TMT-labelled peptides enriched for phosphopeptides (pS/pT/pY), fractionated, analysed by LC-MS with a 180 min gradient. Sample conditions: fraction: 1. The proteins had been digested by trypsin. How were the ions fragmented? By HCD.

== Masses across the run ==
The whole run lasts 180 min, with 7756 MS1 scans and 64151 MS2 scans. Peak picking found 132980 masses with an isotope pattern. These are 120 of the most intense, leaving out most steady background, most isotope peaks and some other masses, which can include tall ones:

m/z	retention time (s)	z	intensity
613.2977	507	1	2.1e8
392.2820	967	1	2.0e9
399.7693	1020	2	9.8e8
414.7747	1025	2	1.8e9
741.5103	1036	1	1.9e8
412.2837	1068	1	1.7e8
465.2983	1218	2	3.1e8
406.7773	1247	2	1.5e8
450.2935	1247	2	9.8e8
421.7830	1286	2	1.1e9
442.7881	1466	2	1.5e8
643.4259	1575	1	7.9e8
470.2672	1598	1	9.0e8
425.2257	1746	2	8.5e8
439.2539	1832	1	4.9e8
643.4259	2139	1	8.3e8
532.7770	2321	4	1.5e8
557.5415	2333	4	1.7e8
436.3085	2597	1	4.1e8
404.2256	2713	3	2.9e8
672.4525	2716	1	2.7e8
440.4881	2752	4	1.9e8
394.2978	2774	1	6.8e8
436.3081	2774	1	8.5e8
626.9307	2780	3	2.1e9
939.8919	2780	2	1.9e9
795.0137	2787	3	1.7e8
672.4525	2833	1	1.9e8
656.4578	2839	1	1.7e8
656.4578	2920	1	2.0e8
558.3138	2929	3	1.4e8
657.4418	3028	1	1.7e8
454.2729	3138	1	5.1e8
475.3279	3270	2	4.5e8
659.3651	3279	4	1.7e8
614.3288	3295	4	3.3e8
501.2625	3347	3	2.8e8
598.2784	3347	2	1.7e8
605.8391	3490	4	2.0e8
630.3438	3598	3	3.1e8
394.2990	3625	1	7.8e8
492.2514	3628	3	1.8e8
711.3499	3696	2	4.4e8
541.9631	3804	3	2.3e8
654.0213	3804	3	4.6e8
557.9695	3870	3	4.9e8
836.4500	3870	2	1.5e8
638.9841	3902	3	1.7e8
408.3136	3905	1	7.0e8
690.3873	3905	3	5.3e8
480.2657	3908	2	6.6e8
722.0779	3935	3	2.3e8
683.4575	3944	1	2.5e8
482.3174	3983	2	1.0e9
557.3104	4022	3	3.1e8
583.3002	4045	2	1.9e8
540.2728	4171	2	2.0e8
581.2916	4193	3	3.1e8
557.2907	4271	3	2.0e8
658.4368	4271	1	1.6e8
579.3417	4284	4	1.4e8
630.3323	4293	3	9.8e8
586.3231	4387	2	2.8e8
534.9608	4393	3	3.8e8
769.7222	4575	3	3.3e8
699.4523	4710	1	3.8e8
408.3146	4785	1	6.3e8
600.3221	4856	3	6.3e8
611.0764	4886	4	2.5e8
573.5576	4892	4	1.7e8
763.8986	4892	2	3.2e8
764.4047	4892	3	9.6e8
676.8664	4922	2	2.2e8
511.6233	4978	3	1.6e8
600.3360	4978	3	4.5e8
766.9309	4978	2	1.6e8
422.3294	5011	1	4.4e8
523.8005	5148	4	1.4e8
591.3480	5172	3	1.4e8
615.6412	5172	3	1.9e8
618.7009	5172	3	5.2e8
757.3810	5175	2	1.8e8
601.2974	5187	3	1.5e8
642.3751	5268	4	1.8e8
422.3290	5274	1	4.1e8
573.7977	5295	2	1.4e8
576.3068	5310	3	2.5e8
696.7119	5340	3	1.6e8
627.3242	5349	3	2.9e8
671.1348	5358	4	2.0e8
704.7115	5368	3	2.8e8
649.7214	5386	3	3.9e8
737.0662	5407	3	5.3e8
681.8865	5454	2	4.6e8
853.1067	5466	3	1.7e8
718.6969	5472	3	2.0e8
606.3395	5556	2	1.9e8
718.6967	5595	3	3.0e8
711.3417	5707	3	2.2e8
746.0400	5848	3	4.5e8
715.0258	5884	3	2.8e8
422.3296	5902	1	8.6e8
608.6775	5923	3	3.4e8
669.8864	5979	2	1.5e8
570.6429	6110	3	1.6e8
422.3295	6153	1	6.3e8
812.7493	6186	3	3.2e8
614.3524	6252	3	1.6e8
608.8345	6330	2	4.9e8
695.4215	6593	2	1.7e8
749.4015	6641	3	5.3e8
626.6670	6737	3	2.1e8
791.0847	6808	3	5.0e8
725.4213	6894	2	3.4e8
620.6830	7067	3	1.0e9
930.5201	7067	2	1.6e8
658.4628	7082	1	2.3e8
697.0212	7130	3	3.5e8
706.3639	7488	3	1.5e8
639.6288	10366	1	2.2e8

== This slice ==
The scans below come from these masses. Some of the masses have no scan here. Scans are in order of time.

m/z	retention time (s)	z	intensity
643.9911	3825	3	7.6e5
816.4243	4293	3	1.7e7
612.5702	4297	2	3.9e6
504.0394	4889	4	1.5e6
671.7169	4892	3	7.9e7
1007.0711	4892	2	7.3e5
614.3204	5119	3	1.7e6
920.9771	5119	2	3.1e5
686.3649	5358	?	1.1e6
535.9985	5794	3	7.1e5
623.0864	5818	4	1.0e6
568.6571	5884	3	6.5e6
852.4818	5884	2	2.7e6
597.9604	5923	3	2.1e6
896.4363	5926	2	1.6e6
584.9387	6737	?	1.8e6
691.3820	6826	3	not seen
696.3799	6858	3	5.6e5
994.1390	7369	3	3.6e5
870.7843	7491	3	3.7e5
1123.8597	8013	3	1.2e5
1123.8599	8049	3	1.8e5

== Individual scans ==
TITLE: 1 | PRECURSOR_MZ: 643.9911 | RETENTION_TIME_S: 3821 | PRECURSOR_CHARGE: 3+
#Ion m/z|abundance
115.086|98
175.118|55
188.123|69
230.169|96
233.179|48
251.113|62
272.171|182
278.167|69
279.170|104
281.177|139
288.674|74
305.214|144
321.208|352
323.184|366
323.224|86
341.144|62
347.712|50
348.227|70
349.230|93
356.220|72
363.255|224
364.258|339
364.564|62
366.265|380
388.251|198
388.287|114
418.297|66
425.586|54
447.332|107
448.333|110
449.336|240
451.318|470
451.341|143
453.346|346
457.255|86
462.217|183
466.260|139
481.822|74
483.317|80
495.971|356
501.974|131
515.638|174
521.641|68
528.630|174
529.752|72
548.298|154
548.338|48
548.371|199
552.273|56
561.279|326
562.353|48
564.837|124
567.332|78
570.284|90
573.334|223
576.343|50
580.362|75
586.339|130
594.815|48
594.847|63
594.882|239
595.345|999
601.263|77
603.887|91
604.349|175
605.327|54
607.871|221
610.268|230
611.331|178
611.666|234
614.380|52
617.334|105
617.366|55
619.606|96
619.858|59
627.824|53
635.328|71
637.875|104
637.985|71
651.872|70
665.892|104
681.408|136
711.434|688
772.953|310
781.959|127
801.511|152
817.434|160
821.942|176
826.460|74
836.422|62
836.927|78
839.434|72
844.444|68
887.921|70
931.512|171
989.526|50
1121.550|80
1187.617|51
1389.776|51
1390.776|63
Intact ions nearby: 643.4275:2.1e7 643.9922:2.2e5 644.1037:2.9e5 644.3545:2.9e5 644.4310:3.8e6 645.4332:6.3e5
Putative IDs:
- [TMTpro]-RDS[Phospho]PTYDPYK[TMTpro] | very strong
Peak assignments: {"451.318": "y1", "614.380": "y2", "711.434": "y3", "356.220": "y3++", "826.460": "y4", "989.526": "y5", "1187.617": "y7", "576.343": "b2", "288.674": "b2++", "610.268": "b7++", "323.184": "b3-H3PO4++", "462.217": "b5-H2O++", "1121.550": "b7-H3PO4", "561.279": "b7-H3PO4++", "601.263": "b7-H2O++", "611.331": "parent-H3PO4+++", "637.985": "parent-H2O+++", "305.214": "cleaved tag", "611.666": "parent-H3PO4+++ iso1"}

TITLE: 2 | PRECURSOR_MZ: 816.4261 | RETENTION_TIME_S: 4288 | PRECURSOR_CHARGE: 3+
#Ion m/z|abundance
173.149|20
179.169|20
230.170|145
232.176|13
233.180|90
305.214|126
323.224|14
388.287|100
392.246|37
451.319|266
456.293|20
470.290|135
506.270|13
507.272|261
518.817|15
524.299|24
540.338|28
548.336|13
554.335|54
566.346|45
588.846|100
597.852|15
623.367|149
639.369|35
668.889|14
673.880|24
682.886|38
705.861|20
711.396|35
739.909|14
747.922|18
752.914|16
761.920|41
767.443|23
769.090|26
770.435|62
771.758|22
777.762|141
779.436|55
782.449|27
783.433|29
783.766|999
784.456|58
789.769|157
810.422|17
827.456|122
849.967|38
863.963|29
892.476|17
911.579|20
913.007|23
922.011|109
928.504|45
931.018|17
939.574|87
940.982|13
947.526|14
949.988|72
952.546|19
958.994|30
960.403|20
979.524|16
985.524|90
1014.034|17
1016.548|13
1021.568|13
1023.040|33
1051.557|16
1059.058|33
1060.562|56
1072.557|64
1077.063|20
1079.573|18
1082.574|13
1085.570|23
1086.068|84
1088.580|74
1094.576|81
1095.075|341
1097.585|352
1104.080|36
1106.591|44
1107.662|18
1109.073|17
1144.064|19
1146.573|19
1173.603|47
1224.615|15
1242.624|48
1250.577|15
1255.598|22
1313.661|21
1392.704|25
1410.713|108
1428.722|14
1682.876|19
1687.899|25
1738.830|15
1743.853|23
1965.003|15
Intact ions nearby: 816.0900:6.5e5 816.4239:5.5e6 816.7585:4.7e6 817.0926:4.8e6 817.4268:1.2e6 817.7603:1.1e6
Putative IDs:
- [TMTpro]-SDK[TMTpro]PAS[Phospho]TSGTGFGDK[TMTpro] | strong
Peak assignments: {"451.319": "y1", "566.346": "y2", "623.367": "y3", "770.435": "y4", "827.456": "y5", "928.504": "y6", "985.524": "y7", "1072.557": "y8", "1173.603": "y9", "392.246": "b1", "507.272": "b2", "939.574": "b3", "470.290": "b3++", "518.817": "b4++", "1107.662": "b5", "554.335": "b5++", "548.336": "y2-H2O", "1242.624": "y10-H3PO4", "1313.661": "y11-H3PO4", "1410.713": "y12-H3PO4", "705.861": "y12-H3PO4++", "922.011": "y13-H3PO4++", "979.524": "y14-H3PO4++", "588.846": "b6-H3PO4++", "639.369": "b7-H3PO4++", "682.886": "b8-H3PO4++", "711.396": "b9-H3PO4++", "761.920": "b10-H3PO4++", "863.963": "b12-H3PO4++", "892.476": "b13-H3PO4++", "949.988": "b14-H3PO4++", "911.579": "a3", "783.766": "parent-H3PO4+++", "810.422": "parent-H2O+++", "305.214": "cleaved tag"}

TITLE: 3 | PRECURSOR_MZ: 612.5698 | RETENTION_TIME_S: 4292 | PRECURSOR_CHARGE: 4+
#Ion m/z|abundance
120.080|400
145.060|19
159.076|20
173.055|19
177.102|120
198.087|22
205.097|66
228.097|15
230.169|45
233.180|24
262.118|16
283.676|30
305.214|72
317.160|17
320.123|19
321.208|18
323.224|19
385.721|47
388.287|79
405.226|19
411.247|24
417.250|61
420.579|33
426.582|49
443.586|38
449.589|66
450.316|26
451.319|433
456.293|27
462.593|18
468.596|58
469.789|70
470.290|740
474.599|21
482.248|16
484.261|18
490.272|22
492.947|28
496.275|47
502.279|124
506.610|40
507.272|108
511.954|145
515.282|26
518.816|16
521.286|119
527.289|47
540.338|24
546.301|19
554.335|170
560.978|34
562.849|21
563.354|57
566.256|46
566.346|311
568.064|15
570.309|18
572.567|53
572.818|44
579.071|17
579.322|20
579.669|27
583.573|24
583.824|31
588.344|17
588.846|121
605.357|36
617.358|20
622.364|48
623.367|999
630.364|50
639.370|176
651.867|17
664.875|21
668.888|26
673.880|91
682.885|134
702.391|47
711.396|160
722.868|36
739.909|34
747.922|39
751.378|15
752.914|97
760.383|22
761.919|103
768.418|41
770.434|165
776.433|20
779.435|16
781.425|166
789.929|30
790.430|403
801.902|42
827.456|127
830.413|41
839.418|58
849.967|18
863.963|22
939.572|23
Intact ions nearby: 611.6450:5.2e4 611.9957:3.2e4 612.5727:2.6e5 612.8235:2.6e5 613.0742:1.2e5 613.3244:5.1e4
Same neutral mass as scan 2, in a different charge state and at about the same time. Shared peaks include scan 2's b3++, b4++, b5++, y1, y2, y3, y4 and y5.
Putative IDs:
- [TMTpro]-SDK[TMTpro]PAS[Phospho]TSGTGFGDK[TMTpro] | strong
- [TMTpro]-SDK[TMTpro]PAST[Phospho]SGTGFGDK[TMTpro] | very weak
Same sequence; the site is what is uncertain.
Peak assignments (top candidate): {"451.319": "y1", "566.346": "y2", "283.676": "y2++", "623.367": "y3", "770.434": "y4", "385.721": "y4++", "827.456": "y5", "507.272": "b2", "939.572": "b3", "470.290": "b3++", "518.816": "b4++", "554.335": "b5++", "760.383": "b9++", "839.418": "b11++", "605.357": "y3-H2O", "405.226": "y5-H2O++", "484.261": "y7-H2O++", "588.846": "b6-H3PO4++", "639.370": "b7-H3PO4++", "682.885": "b8-H3PO4++", "722.868": "b8-H2O++", "711.396": "b9-H3PO4++", "751.378": "b9-H2O++", "761.919": "b10-H3PO4++", "801.902": "b10-H2O++", "790.430": "b11-H3PO4++", "830.413": "b11-H2O++", "863.963": "b12-H3PO4++", "145.060": "int. SG", "159.076": "int. GT", "173.055": "int. GD", "177.102": "int. GF-CO", "205.097": "int. GF", "262.118": "int. GFG", "320.123": "int. FGD", "120.080": "Imm-F", "305.214": "cleaved tag"}

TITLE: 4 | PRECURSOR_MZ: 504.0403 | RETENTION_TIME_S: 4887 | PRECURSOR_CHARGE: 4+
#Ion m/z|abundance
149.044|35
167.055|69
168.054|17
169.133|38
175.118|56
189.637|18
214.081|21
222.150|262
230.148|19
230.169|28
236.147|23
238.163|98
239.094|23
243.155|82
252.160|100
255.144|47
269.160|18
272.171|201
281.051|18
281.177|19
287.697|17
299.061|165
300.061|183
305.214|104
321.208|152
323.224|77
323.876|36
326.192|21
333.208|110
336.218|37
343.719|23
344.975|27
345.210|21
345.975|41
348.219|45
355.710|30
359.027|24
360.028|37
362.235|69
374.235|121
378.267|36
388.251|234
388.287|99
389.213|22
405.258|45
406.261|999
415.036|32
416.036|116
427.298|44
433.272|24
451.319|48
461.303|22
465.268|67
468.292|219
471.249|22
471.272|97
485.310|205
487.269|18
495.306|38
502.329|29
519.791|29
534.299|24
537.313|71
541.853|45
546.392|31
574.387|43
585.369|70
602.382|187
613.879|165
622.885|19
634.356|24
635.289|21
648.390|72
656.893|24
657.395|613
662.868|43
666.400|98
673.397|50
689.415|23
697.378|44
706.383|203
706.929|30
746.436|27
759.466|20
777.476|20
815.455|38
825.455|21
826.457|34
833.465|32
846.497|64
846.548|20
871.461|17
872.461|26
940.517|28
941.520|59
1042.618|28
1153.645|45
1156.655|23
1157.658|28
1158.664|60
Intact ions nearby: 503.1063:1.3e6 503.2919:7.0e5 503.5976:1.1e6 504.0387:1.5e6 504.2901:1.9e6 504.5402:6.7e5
Putative IDs:
- [TMTpro]-TPVSGSLK[TMTpro]S[Phospho]PVPR | very strong
Peak assignments: {"175.118": "y1", "272.171": "y2", "468.292": "y4", "635.289": "y5", "534.299": "y6++", "634.356": "y8++", "662.868": "y9++", "706.383": "y10++", "406.261": "b1", "602.382": "b3", "689.415": "b4", "746.436": "b5", "833.465": "b6", "255.144": "y2-NH3", "537.313": "y5-H3PO4", "269.160": "y5-H3PO4++", "541.853": "y7-H3PO4++", "585.369": "y8-H3PO4++", "613.879": "y9-H3PO4++", "657.395": "y10-H3PO4++", "697.378": "y10-H2O++", "706.929": "y11-H3PO4++", "815.455": "b6-H2O", "378.267": "a1", "574.387": "a3", "546.392": "int. LK[TMTpro]", "305.214": "cleaved tag"}

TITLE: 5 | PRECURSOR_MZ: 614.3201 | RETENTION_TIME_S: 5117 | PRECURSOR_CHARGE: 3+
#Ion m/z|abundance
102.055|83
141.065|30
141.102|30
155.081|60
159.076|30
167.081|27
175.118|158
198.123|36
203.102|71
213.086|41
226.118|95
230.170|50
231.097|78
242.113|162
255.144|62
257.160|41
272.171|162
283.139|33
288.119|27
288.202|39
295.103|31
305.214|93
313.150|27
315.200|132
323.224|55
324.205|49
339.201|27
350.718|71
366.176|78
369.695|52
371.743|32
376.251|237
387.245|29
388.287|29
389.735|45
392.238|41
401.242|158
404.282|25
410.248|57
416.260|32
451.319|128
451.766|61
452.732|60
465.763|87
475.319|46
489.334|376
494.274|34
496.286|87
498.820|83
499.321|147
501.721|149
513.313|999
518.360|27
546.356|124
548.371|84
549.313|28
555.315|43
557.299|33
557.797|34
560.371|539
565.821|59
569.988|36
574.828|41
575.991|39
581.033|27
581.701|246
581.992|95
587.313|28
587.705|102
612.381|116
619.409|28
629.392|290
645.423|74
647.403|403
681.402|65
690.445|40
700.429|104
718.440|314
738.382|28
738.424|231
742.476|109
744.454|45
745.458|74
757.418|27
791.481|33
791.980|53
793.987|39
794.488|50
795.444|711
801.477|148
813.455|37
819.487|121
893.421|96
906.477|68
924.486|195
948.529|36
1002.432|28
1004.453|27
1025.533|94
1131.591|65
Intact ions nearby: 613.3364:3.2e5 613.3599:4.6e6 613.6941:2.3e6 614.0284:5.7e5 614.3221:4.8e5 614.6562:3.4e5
Putative IDs:
- [TMTpro]-AIASATEGGS[Phospho]VPQIR | very strong
Peak assignments: {"175.118": "y1", "288.202": "y2", "416.260": "y3", "513.313": "y4", "257.160": "y4++", "612.381": "y5", "893.421": "y8", "376.251": "b1", "489.334": "b2", "560.371": "b3", "647.403": "b4", "718.440": "b5", "819.487": "b6", "948.529": "b7", "496.286": "y4-NH3", "681.402": "y6-H3PO4", "738.424": "y7-H3PO4", "795.444": "y8-H3PO4", "924.486": "y9-H3PO4", "1004.453": "y9-H2O", "1025.533": "y10-H3PO4", "629.392": "b4-H2O", "700.429": "b5-H2O", "801.477": "b6-H2O", "1131.591": "b10-H3PO4", "619.409": "a4", "690.445": "a5", "141.065": "int. AS-H2O", "159.076": "int. AS", "198.123": "int. PQ-CO", "203.102": "int. TE-CO", "213.086": "int. TE-H2O", "226.118": "int. PQ", "231.097": "int. TE", "288.119": "int. TEG", "339.201": "int. PQI", "102.055": "Imm-E", "305.214": "cleaved tag"}

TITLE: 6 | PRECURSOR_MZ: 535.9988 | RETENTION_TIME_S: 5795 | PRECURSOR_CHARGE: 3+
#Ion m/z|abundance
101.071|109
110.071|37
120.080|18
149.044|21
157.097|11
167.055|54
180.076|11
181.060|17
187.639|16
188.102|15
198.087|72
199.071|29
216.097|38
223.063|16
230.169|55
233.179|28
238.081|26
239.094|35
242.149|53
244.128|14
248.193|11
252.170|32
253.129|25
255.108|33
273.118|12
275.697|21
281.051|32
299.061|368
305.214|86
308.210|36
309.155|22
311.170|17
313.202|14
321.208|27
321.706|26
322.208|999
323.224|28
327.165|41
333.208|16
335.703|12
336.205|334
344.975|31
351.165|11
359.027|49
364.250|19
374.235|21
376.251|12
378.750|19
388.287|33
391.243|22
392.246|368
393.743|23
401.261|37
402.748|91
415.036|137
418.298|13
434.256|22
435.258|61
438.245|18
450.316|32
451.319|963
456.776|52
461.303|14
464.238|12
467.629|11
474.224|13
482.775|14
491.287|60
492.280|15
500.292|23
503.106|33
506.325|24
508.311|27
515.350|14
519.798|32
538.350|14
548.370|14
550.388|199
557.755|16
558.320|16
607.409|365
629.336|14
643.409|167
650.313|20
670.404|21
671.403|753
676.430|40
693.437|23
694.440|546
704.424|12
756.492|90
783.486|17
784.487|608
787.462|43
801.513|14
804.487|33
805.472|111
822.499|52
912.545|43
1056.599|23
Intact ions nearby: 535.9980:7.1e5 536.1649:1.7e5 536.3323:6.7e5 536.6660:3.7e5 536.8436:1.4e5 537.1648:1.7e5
Putative IDs:
- [TMTpro]-SPS[Dehydrated]LLQSGVK[TMTpro] | strong
Peak assignments: {"451.319": "y1", "550.388": "y2", "275.697": "y2++", "607.409": "y3", "694.440": "y4", "822.499": "y5", "392.246": "b1", "558.320": "b3", "671.403": "b4", "784.487": "b5", "912.545": "b6", "1056.599": "b8", "676.430": "y4-H2O", "804.487": "y5-H2O", "805.472": "y5-NH3", "402.748": "y5-H2O++", "364.250": "a1", "461.303": "a2", "643.409": "a4", "756.492": "a5", "157.097": "int. GV", "188.102": "int. QS-CO", "198.087": "int. QS-H2O", "216.097": "int. QS", "242.149": "int. LQ", "244.128": "int. SGV", "255.108": "int. QSG-H2O", "273.118": "int. QSG", "101.071": "Imm-Q", "305.214": "cleaved tag"}

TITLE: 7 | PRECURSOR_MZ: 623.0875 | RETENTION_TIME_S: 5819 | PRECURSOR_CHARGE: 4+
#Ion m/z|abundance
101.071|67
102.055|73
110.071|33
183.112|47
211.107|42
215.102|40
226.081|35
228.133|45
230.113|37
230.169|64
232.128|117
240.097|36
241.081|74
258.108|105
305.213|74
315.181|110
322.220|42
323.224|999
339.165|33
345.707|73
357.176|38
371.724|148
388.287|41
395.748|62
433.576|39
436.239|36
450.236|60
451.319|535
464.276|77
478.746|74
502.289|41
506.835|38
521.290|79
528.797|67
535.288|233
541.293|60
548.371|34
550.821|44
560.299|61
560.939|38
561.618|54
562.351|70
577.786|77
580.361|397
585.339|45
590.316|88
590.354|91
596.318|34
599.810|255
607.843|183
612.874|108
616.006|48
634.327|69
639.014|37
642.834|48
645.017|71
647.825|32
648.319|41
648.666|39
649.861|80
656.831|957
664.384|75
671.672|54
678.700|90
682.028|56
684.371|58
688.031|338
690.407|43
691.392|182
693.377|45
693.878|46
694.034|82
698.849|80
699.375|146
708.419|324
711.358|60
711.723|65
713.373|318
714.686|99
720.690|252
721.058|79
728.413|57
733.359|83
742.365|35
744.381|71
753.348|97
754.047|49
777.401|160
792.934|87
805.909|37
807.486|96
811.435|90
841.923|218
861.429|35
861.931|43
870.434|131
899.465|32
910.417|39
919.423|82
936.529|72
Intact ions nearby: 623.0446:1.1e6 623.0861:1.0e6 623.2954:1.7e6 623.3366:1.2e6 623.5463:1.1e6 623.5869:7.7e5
Putative IDs:
- [TMTpro]-RSS[Phospho]AIGIENIQEVQEK[TMTpro] | moderate
- [TMTpro]-RS[Phospho]SAIGIENIQEVQEK[TMTpro] | very weak
Same sequence; the site is what is uncertain.
Peak assignments (top candidate): {"451.319": "y1", "580.361": "y2", "708.419": "y3", "807.486": "y4", "936.529": "y5", "899.465": "b5", "450.236": "b5++", "478.746": "b6++", "535.288": "b7++", "599.810": "b8++", "656.831": "b9++", "713.373": "b10++", "777.401": "b11++", "841.923": "b12++", "562.351": "y2-H2O", "690.407": "y3-H2O", "691.392": "y3-NH3", "345.707": "y3-H2O++", "550.821": "b8-H3PO4++", "607.843": "b9-H3PO4++", "647.825": "b9-H2O++", "648.319": "b9-NH3++", "664.384": "b10-H3PO4++", "728.413": "b11-H3PO4++", "792.934": "b12-H3PO4++", "228.133": "int. NI", "230.113": "int. QE-CO", "240.097": "int. QE-H2O", "258.108": "int. QE", "339.165": "int. IEN-H2O", "357.176": "int. IEN", "101.071": "Imm-Q", "102.055": "Imm-E", "305.213": "cleaved tag"}

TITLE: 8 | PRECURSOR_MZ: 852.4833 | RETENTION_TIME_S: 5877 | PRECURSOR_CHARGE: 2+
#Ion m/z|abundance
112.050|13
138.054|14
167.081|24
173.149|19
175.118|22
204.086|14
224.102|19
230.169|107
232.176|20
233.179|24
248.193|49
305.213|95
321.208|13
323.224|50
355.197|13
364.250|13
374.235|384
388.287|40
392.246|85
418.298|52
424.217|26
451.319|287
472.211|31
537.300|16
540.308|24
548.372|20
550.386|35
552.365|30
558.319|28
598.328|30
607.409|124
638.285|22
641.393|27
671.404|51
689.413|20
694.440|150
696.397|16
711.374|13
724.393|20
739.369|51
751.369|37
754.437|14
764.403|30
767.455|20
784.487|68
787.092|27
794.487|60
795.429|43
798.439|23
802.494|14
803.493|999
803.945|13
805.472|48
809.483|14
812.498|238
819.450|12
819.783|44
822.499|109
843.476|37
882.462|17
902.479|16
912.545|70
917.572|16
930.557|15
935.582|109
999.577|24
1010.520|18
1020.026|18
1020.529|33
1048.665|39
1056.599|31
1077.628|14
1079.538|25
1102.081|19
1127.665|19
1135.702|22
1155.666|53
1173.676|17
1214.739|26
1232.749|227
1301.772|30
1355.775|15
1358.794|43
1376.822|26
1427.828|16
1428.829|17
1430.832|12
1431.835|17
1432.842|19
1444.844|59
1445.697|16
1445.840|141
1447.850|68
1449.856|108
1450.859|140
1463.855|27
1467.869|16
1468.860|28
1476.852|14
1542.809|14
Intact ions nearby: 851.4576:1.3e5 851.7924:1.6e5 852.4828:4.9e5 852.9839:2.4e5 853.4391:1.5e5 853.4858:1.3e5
Against scan 6, the neutral mass is about 97.98 Da heavier. Recurring here: that scan's y1, y2, y3, y4 and y5. Moved by the same mass: that scan's b5 to 882.462, b6 to 1010.520.
Putative IDs:
- [TMTpro]-S[Phospho]PSLLQSGVK[TMTpro] | very strong
Peak assignments: {"451.319": "y1", "550.386": "y2", "607.409": "y3", "694.440": "y4", "822.499": "y5", "935.582": "y6", "1048.665": "y7", "1135.702": "y8", "1232.749": "y9", "472.211": "b1", "882.462": "b5", "1010.520": "b6", "805.472": "y5-NH3", "917.572": "y6-H2O", "1214.739": "y9-H2O", "558.319": "b3-H3PO4", "638.285": "b3-H2O", "671.404": "b4-H3PO4", "751.369": "b4-H2O", "784.487": "b5-H3PO4", "912.545": "b6-H3PO4", "999.577": "b7-H3PO4", "1079.538": "b7-H2O", "1056.599": "b8-H3PO4", "1155.666": "b9-H3PO4", "803.493": "parent-H3PO4++", "843.476": "parent-H2O++", "305.213": "cleaved tag"}

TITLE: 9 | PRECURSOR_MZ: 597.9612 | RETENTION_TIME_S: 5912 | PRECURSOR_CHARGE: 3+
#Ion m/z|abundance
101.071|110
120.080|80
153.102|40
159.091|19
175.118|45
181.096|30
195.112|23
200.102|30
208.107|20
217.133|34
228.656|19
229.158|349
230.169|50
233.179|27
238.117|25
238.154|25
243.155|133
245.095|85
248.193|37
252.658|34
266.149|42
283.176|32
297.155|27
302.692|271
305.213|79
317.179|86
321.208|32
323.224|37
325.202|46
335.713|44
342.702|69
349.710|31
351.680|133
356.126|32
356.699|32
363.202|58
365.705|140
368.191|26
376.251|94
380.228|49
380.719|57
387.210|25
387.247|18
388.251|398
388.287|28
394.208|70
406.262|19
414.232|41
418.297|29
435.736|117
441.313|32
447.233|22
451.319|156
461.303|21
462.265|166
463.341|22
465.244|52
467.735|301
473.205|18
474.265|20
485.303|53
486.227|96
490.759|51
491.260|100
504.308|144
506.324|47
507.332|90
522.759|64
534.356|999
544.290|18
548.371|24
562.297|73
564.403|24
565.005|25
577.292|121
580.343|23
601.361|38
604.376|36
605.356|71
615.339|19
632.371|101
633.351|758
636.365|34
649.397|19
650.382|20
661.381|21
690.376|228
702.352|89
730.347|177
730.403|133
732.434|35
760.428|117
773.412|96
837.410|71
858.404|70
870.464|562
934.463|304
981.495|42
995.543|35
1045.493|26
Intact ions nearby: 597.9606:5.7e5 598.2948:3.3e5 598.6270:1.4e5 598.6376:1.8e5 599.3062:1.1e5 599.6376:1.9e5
Putative IDs:
- [TMTpro]-T[Phospho]PFQPM[Oxidation]LDSSIR | very strong
Peak assignments: {"175.118": "y1", "462.265": "y4", "577.292": "y5", "690.376": "y6", "837.410": "y7", "934.463": "y8", "467.735": "y8++", "486.227": "b1", "730.347": "b3", "858.404": "b4", "773.412": "y7-CH4SO", "870.464": "y8-CH4SO", "435.736": "y8-CH4SO++", "1045.493": "y9-NH3", "522.759": "y9-H2O++", "485.303": "b2-H3PO4", "632.371": "b3-H3PO4", "760.428": "b4-H3PO4", "702.352": "a3", "473.205": "int. PM[Oxidation]LD", "101.071": "Imm-Q", "120.080": "Imm-F", "305.213": "cleaved tag"}

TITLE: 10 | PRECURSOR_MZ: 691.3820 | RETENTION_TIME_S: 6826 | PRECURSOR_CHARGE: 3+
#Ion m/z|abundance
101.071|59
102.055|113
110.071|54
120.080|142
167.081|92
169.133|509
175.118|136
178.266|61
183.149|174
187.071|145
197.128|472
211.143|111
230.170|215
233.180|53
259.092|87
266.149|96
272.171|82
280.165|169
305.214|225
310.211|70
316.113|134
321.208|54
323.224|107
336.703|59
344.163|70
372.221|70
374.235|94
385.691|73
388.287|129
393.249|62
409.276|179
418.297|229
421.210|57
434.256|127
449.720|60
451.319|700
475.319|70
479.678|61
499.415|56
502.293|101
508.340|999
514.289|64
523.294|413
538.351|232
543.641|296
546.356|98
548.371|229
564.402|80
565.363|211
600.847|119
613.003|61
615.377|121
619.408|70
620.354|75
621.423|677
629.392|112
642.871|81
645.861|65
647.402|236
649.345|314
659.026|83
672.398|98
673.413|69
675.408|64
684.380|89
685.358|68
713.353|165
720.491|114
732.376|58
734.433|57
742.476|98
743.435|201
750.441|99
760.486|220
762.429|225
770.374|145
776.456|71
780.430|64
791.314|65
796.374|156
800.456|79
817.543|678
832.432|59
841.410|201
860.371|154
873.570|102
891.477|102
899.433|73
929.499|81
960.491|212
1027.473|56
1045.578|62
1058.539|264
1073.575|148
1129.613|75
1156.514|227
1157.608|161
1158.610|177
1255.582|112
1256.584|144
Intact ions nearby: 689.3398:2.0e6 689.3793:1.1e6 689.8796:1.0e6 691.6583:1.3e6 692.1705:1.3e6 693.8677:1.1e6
Putative IDs:
- [TMTpro]-S[Phospho]QLGAGEEVPVIGK[TMTpro] | very strong
Peak assignments: {"451.319": "y1", "508.340": "y2", "621.423": "y3", "720.491": "y4", "817.543": "y5", "409.276": "y5++", "713.353": "b3", "770.374": "b4", "841.410": "b5", "1027.473": "b7", "1156.514": "b8", "1255.582": "b9", "642.871": "y10-H2O++", "502.293": "b2-H3PO4", "615.377": "b3-H3PO4", "672.398": "b4-H3PO4", "743.435": "b5-H3PO4", "800.456": "b6-H3PO4", "929.499": "b7-H3PO4", "1058.539": "b8-H3PO4", "1157.608": "b9-H3PO4", "685.358": "a3", "310.211": "int. PVI", "316.113": "int. GEE", "101.071": "Imm-Q", "102.055": "Imm-E", "305.214": "cleaved tag", "1158.610": "b9-H3PO4 iso1", "1256.584": "b9 iso1"}

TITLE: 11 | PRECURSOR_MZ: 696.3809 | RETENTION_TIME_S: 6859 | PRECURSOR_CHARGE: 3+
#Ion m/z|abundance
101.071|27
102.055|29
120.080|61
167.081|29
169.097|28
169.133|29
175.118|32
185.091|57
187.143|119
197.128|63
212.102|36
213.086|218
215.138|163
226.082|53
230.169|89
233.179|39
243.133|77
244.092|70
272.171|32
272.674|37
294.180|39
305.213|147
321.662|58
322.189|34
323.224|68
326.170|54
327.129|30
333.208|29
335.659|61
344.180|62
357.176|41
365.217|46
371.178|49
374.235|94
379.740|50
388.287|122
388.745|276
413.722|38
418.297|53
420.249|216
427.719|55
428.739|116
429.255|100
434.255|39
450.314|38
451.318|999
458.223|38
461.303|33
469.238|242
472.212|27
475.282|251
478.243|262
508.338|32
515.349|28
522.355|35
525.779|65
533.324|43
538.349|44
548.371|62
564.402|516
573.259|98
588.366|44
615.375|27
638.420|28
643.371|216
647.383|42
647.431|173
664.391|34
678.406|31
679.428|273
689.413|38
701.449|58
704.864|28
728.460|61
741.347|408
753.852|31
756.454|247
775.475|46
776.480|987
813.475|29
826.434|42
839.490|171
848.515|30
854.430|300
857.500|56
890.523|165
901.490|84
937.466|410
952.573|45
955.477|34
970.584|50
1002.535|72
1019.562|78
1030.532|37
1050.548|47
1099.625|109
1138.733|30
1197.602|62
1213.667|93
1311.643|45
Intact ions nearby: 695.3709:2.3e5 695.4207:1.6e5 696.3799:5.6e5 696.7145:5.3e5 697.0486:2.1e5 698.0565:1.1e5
Putative IDs:
- [TMTpro]-S[Phospho]TPAITLENPDIK[TMTpro] | strong
- [TMTpro]-ST[Phospho]PAITLENPDIK[TMTpro] | very weak
Same sequence; the site is what is uncertain.
Peak assignments (top candidate): {"451.318": "y1", "564.402": "y2", "679.428": "y3", "776.480": "y4", "388.745": "y4++", "890.523": "y5", "1019.562": "y6", "472.212": "b1", "573.259": "b2", "741.347": "b4", "854.430": "b5", "955.477": "b6", "1197.602": "b8", "1311.643": "b9", "379.740": "y4-H2O++", "1002.535": "y6-NH3", "475.282": "b2-H3PO4", "643.371": "b4-H3PO4", "756.454": "b5-H3PO4", "857.500": "b6-H3PO4", "937.466": "b6-H2O", "970.584": "b7-H3PO4", "1050.548": "b7-H2O", "1099.625": "b8-H3PO4", "1213.667": "b9-H3PO4", "826.434": "a5", "169.097": "int. PA", "185.091": "int. PD-CO", "187.143": "int. IT-CO", "197.128": "int. IT-H2O", "212.102": "int. NP", "213.086": "int. PD", "215.138": "int. IT", "226.082": "int. EN-H2O", "243.133": "int. LE", "244.092": "int. EN", "326.170": "int. PDI", "327.129": "int. NPD", "344.180": "int. TLE", "357.176": "int. LEN", "458.223": "int. TLEN", "102.055": "Imm-E", "305.213": "cleaved tag"}

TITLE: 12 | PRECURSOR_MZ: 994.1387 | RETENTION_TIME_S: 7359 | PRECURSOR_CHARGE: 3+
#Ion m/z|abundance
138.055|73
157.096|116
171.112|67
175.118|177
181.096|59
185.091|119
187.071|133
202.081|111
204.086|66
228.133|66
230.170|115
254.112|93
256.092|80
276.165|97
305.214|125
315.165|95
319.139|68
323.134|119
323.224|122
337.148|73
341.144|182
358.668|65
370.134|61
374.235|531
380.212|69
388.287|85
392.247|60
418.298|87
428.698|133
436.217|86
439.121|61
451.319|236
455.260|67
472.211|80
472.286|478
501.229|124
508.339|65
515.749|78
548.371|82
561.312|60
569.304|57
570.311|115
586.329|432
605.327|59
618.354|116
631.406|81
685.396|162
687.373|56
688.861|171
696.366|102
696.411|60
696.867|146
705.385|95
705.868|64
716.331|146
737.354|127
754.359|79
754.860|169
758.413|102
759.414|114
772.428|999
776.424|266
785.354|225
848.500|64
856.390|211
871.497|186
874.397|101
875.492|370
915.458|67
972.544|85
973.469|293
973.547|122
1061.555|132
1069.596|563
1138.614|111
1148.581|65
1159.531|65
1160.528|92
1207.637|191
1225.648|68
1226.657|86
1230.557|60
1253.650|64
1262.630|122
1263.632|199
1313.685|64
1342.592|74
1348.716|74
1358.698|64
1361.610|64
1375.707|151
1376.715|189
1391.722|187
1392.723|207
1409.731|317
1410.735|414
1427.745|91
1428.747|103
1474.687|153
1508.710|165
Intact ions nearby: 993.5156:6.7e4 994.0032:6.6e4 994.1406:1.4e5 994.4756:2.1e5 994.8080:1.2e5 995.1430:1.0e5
Putative IDs:
- [TMTpro]-S[Phospho]PFSAVGESNLPSSS[Phospho]PTVSVNPVTR | strong
- [TMTpro]-S[Phospho]PFSAVGESNLPSS[Phospho]SPTVSVNPVTR | very weak
Same sequence; the site is what is uncertain.
Peak assignments (top candidate): {"175.118": "y1", "276.165": "y2", "472.286": "y4", "586.329": "y5", "685.396": "y6", "772.428": "y7", "871.497": "y8", "972.544": "y9", "1069.596": "y10", "754.359": "y14++", "472.211": "b1", "716.331": "b3", "874.397": "b5", "973.469": "b6", "1159.531": "b8", "455.260": "y4-NH3", "228.133": "y4-NH3++", "569.304": "y5-NH3", "1138.614": "y11-H3PO4", "1225.648": "y12-H3PO4", "1409.731": "y14-H3PO4", "618.354": "b3-H3PO4", "705.385": "b4-H3PO4", "785.354": "b4-H2O", "776.424": "b5-H3PO4", "856.390": "b5-H2O", "875.492": "b6-H3PO4", "1061.555": "b8-H3PO4", "1148.581": "b9-H3PO4", "1262.630": "b10-H3PO4", "1342.592": "b10-H2O", "1375.707": "b11-H3PO4", "157.096": "int. VG", "171.112": "int. AV", "185.091": "int. PS", "187.071": "int. GE", "202.081": "int. SN", "315.165": "int. SNL", "439.121": "int. PSSS[Phospho]", "305.214": "cleaved tag", "1160.528": "b8 iso1", "1226.657": "y12-H3PO4 iso1", "1376.715": "b11-H3PO4 iso1", "1410.735": "y14-H3PO4 iso1"}

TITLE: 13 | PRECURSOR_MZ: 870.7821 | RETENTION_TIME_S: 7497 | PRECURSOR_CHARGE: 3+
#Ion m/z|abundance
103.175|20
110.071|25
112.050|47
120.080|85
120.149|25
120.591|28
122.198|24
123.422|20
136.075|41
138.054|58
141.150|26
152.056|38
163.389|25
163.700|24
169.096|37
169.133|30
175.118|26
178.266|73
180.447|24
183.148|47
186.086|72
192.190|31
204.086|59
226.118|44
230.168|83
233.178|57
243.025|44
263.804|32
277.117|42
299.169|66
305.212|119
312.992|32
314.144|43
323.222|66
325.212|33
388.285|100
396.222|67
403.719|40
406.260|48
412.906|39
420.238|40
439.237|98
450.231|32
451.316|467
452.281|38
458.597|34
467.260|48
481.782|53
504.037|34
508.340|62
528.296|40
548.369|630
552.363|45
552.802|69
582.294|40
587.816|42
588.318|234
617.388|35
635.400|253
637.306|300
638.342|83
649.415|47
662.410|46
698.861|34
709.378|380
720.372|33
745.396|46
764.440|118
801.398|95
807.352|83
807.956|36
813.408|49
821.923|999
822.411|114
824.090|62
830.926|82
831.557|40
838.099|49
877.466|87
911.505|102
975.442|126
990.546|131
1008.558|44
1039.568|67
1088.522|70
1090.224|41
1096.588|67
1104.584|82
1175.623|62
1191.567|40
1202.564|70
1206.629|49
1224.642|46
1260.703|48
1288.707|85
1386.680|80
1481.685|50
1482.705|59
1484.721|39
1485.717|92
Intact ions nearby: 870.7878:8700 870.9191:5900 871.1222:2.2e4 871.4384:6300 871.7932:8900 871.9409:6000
Putative IDs:
- [TMTpro]-TYS[Phospho]APAINAIQGGAFESPK[TMTpro] | very strong
Peak assignments: {"451.316": "y1", "548.369": "y2", "635.400": "y3", "764.440": "y4", "911.505": "y5", "1039.568": "y7", "1096.588": "y8", "1224.642": "y9", "406.260": "b1", "807.352": "b4", "975.442": "b6", "1088.522": "b7", "1202.564": "b8", "1386.680": "b10", "617.388": "y3-H2O", "1206.629": "y9-H2O", "638.342": "b3-H3PO4", "709.378": "b4-H3PO4", "877.466": "b6-H3PO4", "990.546": "b7-H3PO4", "1104.584": "b8-H3PO4", "1175.623": "b9-H3PO4", "1288.707": "b10-H3PO4", "186.086": "int. GGA", "299.169": "int. AIN", "314.144": "int. QGGA", "396.222": "int. PAIN", "467.260": "int. PAINA", "120.080": "Imm-F", "136.075": "Imm-Y", "305.212": "cleaved tag"}

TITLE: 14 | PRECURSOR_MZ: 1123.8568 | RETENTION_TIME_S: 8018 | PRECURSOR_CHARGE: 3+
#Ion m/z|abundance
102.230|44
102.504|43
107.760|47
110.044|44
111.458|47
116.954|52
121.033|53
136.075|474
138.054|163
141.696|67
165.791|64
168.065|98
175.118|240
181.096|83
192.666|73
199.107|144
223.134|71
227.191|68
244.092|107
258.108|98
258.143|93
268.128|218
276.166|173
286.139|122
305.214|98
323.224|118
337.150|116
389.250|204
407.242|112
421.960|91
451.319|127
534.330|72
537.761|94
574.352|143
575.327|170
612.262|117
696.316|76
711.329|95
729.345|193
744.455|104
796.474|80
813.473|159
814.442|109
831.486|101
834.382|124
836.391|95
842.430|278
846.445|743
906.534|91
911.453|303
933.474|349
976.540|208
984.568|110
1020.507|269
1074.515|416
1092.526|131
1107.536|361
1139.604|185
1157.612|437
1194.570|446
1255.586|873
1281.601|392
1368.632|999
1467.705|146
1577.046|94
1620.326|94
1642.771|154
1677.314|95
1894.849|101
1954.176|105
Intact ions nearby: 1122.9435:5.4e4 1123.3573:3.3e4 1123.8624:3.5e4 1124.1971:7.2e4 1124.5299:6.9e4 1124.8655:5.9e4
Putative IDs:
- [TMTpro]-SS[Phospho]LGLSYYPTSSTSSVSSSSSSPSSWLTR | moderate
- [TMTpro]-S[Phospho]SLGLSYYPTSSTSSVSSSSSSPSSWLTR | very weak
Same sequence; the site is what is uncertain.
Peak assignments (top candidate): {"175.118": "y1", "276.166": "y2", "389.250": "y3", "575.327": "y4", "846.445": "y7", "933.474": "y8", "1020.507": "y9", "1107.536": "y10", "1194.570": "y11", "1281.601": "y12", "1368.632": "y13", "1467.705": "y14", "729.345": "b4", "842.430": "b5", "1092.526": "b7", "1255.586": "b8", "574.352": "b3-H3PO4", "744.455": "b5-H3PO4", "831.486": "b6-H3PO4", "911.453": "b6-H2O", "1074.515": "b7-H2O", "1157.612": "b8-H3PO4", "814.442": "a5", "181.096": "int. PT-H2O", "199.107": "int. PT", "258.143": "int. GLS", "268.128": "int. PTS-H2O", "286.139": "int. PTS", "136.075": "Imm-Y", "305.214": "cleaved tag"}

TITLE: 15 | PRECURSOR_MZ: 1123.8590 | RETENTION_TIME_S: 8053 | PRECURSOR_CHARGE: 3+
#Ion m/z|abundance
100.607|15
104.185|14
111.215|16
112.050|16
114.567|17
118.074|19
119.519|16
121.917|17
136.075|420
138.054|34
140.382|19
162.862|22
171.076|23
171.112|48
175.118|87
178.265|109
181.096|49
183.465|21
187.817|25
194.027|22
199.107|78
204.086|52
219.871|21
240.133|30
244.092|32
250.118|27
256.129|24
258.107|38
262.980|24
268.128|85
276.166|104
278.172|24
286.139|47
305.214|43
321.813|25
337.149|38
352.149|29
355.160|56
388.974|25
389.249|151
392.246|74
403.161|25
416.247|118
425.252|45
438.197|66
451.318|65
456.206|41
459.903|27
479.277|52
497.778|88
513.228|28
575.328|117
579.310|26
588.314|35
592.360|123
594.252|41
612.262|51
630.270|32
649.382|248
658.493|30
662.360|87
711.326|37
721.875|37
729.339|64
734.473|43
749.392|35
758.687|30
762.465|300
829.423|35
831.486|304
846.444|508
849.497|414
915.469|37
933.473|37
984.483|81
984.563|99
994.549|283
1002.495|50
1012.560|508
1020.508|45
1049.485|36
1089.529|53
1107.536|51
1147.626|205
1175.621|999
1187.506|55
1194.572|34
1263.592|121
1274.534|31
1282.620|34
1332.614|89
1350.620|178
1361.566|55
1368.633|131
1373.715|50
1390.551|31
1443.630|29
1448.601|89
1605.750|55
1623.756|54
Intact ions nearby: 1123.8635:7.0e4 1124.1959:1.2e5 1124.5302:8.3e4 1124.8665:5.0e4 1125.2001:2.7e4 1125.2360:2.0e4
Putative IDs:
- [TMTpro]-SSLGLSYYPTSSTSSVSSSS[Phospho]SSPSSWLTR | weak
- [TMTpro]-SSLGLSYYPTSSTSSVSS[Phospho]SSSSPSSWLTR | very weak
- [TMTpro]-SSLGLSYYPTSSTSSVSSS[Phospho]SSSPSSWLTR | very weak
- [TMTpro]-SSLGLSYYPTSSTSSVSSSSSS[Phospho]PSSWLTR | very weak
Same sequence; the site is what is uncertain.
Peak assignments (top candidate): {"175.118": "y1", "276.166": "y2", "389.249": "y3", "575.328": "y4", "662.360": "y5", "749.392": "y6", "846.444": "y7", "933.473": "y8", "1020.508": "y9", "1187.506": "y10", "594.252": "y10++", "1274.534": "y11", "1361.566": "y12", "1448.601": "y13", "392.246": "b1", "479.277": "b2", "592.360": "b3", "649.382": "b4", "762.465": "b5", "849.497": "b6", "1012.560": "b7", "1175.621": "b8", "1373.715": "b10", "829.423": "y7-NH3", "915.469": "y8-H2O", "1002.495": "y9-H2O", "1089.529": "y10-H3PO4", "1263.592": "y12-H3PO4", "1350.620": "y13-H3PO4", "1623.756": "y16-H3PO4", "831.486": "b6-H2O", "994.549": "b7-H2O", "734.473": "a5", "984.563": "a7", "1147.626": "a8", "171.112": "int. LG", "181.096": "int. PT-H2O", "199.107": "int. PT", "268.128": "int. PTS-H2O", "286.139": "int. PTS", "136.075": "Imm-Y", "305.214": "cleaved tag"}

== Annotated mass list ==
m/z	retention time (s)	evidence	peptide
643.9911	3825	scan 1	[TMTpro]-RDS[Phospho]PTYDPYK[TMTpro]
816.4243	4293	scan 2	[TMTpro]-SDK[TMTpro]PAS[Phospho]TSGTGFGDK[TMTpro]
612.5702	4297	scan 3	[TMTpro]-SDK[TMTpro]PAS[Phospho]TSGTGFGDK[TMTpro] (site uncertain)
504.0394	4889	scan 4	[TMTpro]-TPVSGSLK[TMTpro]S[Phospho]PVPR
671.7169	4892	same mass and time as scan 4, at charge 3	[TMTpro]-TPVSGSLK[TMTpro]S[Phospho]PVPR
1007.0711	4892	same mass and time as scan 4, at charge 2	[TMTpro]-TPVSGSLK[TMTpro]S[Phospho]PVPR
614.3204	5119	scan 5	[TMTpro]-AIASATEGGS[Phospho]VPQIR
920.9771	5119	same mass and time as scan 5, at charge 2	[TMTpro]-AIASATEGGS[Phospho]VPQIR
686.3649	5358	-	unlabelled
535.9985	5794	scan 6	[TMTpro]-SPS[Dehydrated]LLQSGVK[TMTpro]
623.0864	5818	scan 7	[TMTpro]-RSS[Phospho]AIGIENIQEVQEK[TMTpro] (site uncertain)
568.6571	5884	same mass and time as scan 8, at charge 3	[TMTpro]-S[Phospho]PSLLQSGVK[TMTpro]
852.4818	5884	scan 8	[TMTpro]-S[Phospho]PSLLQSGVK[TMTpro]
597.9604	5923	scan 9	[TMTpro]-T[Phospho]PFQPM[Oxidation]LDSSIR
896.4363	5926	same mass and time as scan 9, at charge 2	[TMTpro]-T[Phospho]PFQPM[Oxidation]LDSSIR
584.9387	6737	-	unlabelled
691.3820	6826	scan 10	[TMTpro]-S[Phospho]QLGAGEEVPVIGK[TMTpro]
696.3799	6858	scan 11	[TMTpro]-S[Phospho]TPAITLENPDIK[TMTpro] (site uncertain)
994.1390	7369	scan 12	[TMTpro]-S[Phospho]PFSAVGESNLPSSS[Phospho]PTVSVNPVTR (site uncertain)
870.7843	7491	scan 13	[TMTpro]-TYS[Phospho]APAINAIQGGAFESPK[TMTpro]
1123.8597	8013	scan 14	[TMTpro]-SS[Phospho]LGLSYYPTSSTSSVSSSSSSPSSWLTR (site uncertain)
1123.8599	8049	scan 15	[TMTpro]-SSLGLSYYPTSSTSSVSSSS[Phospho]SSPSSWLTR (site uncertain)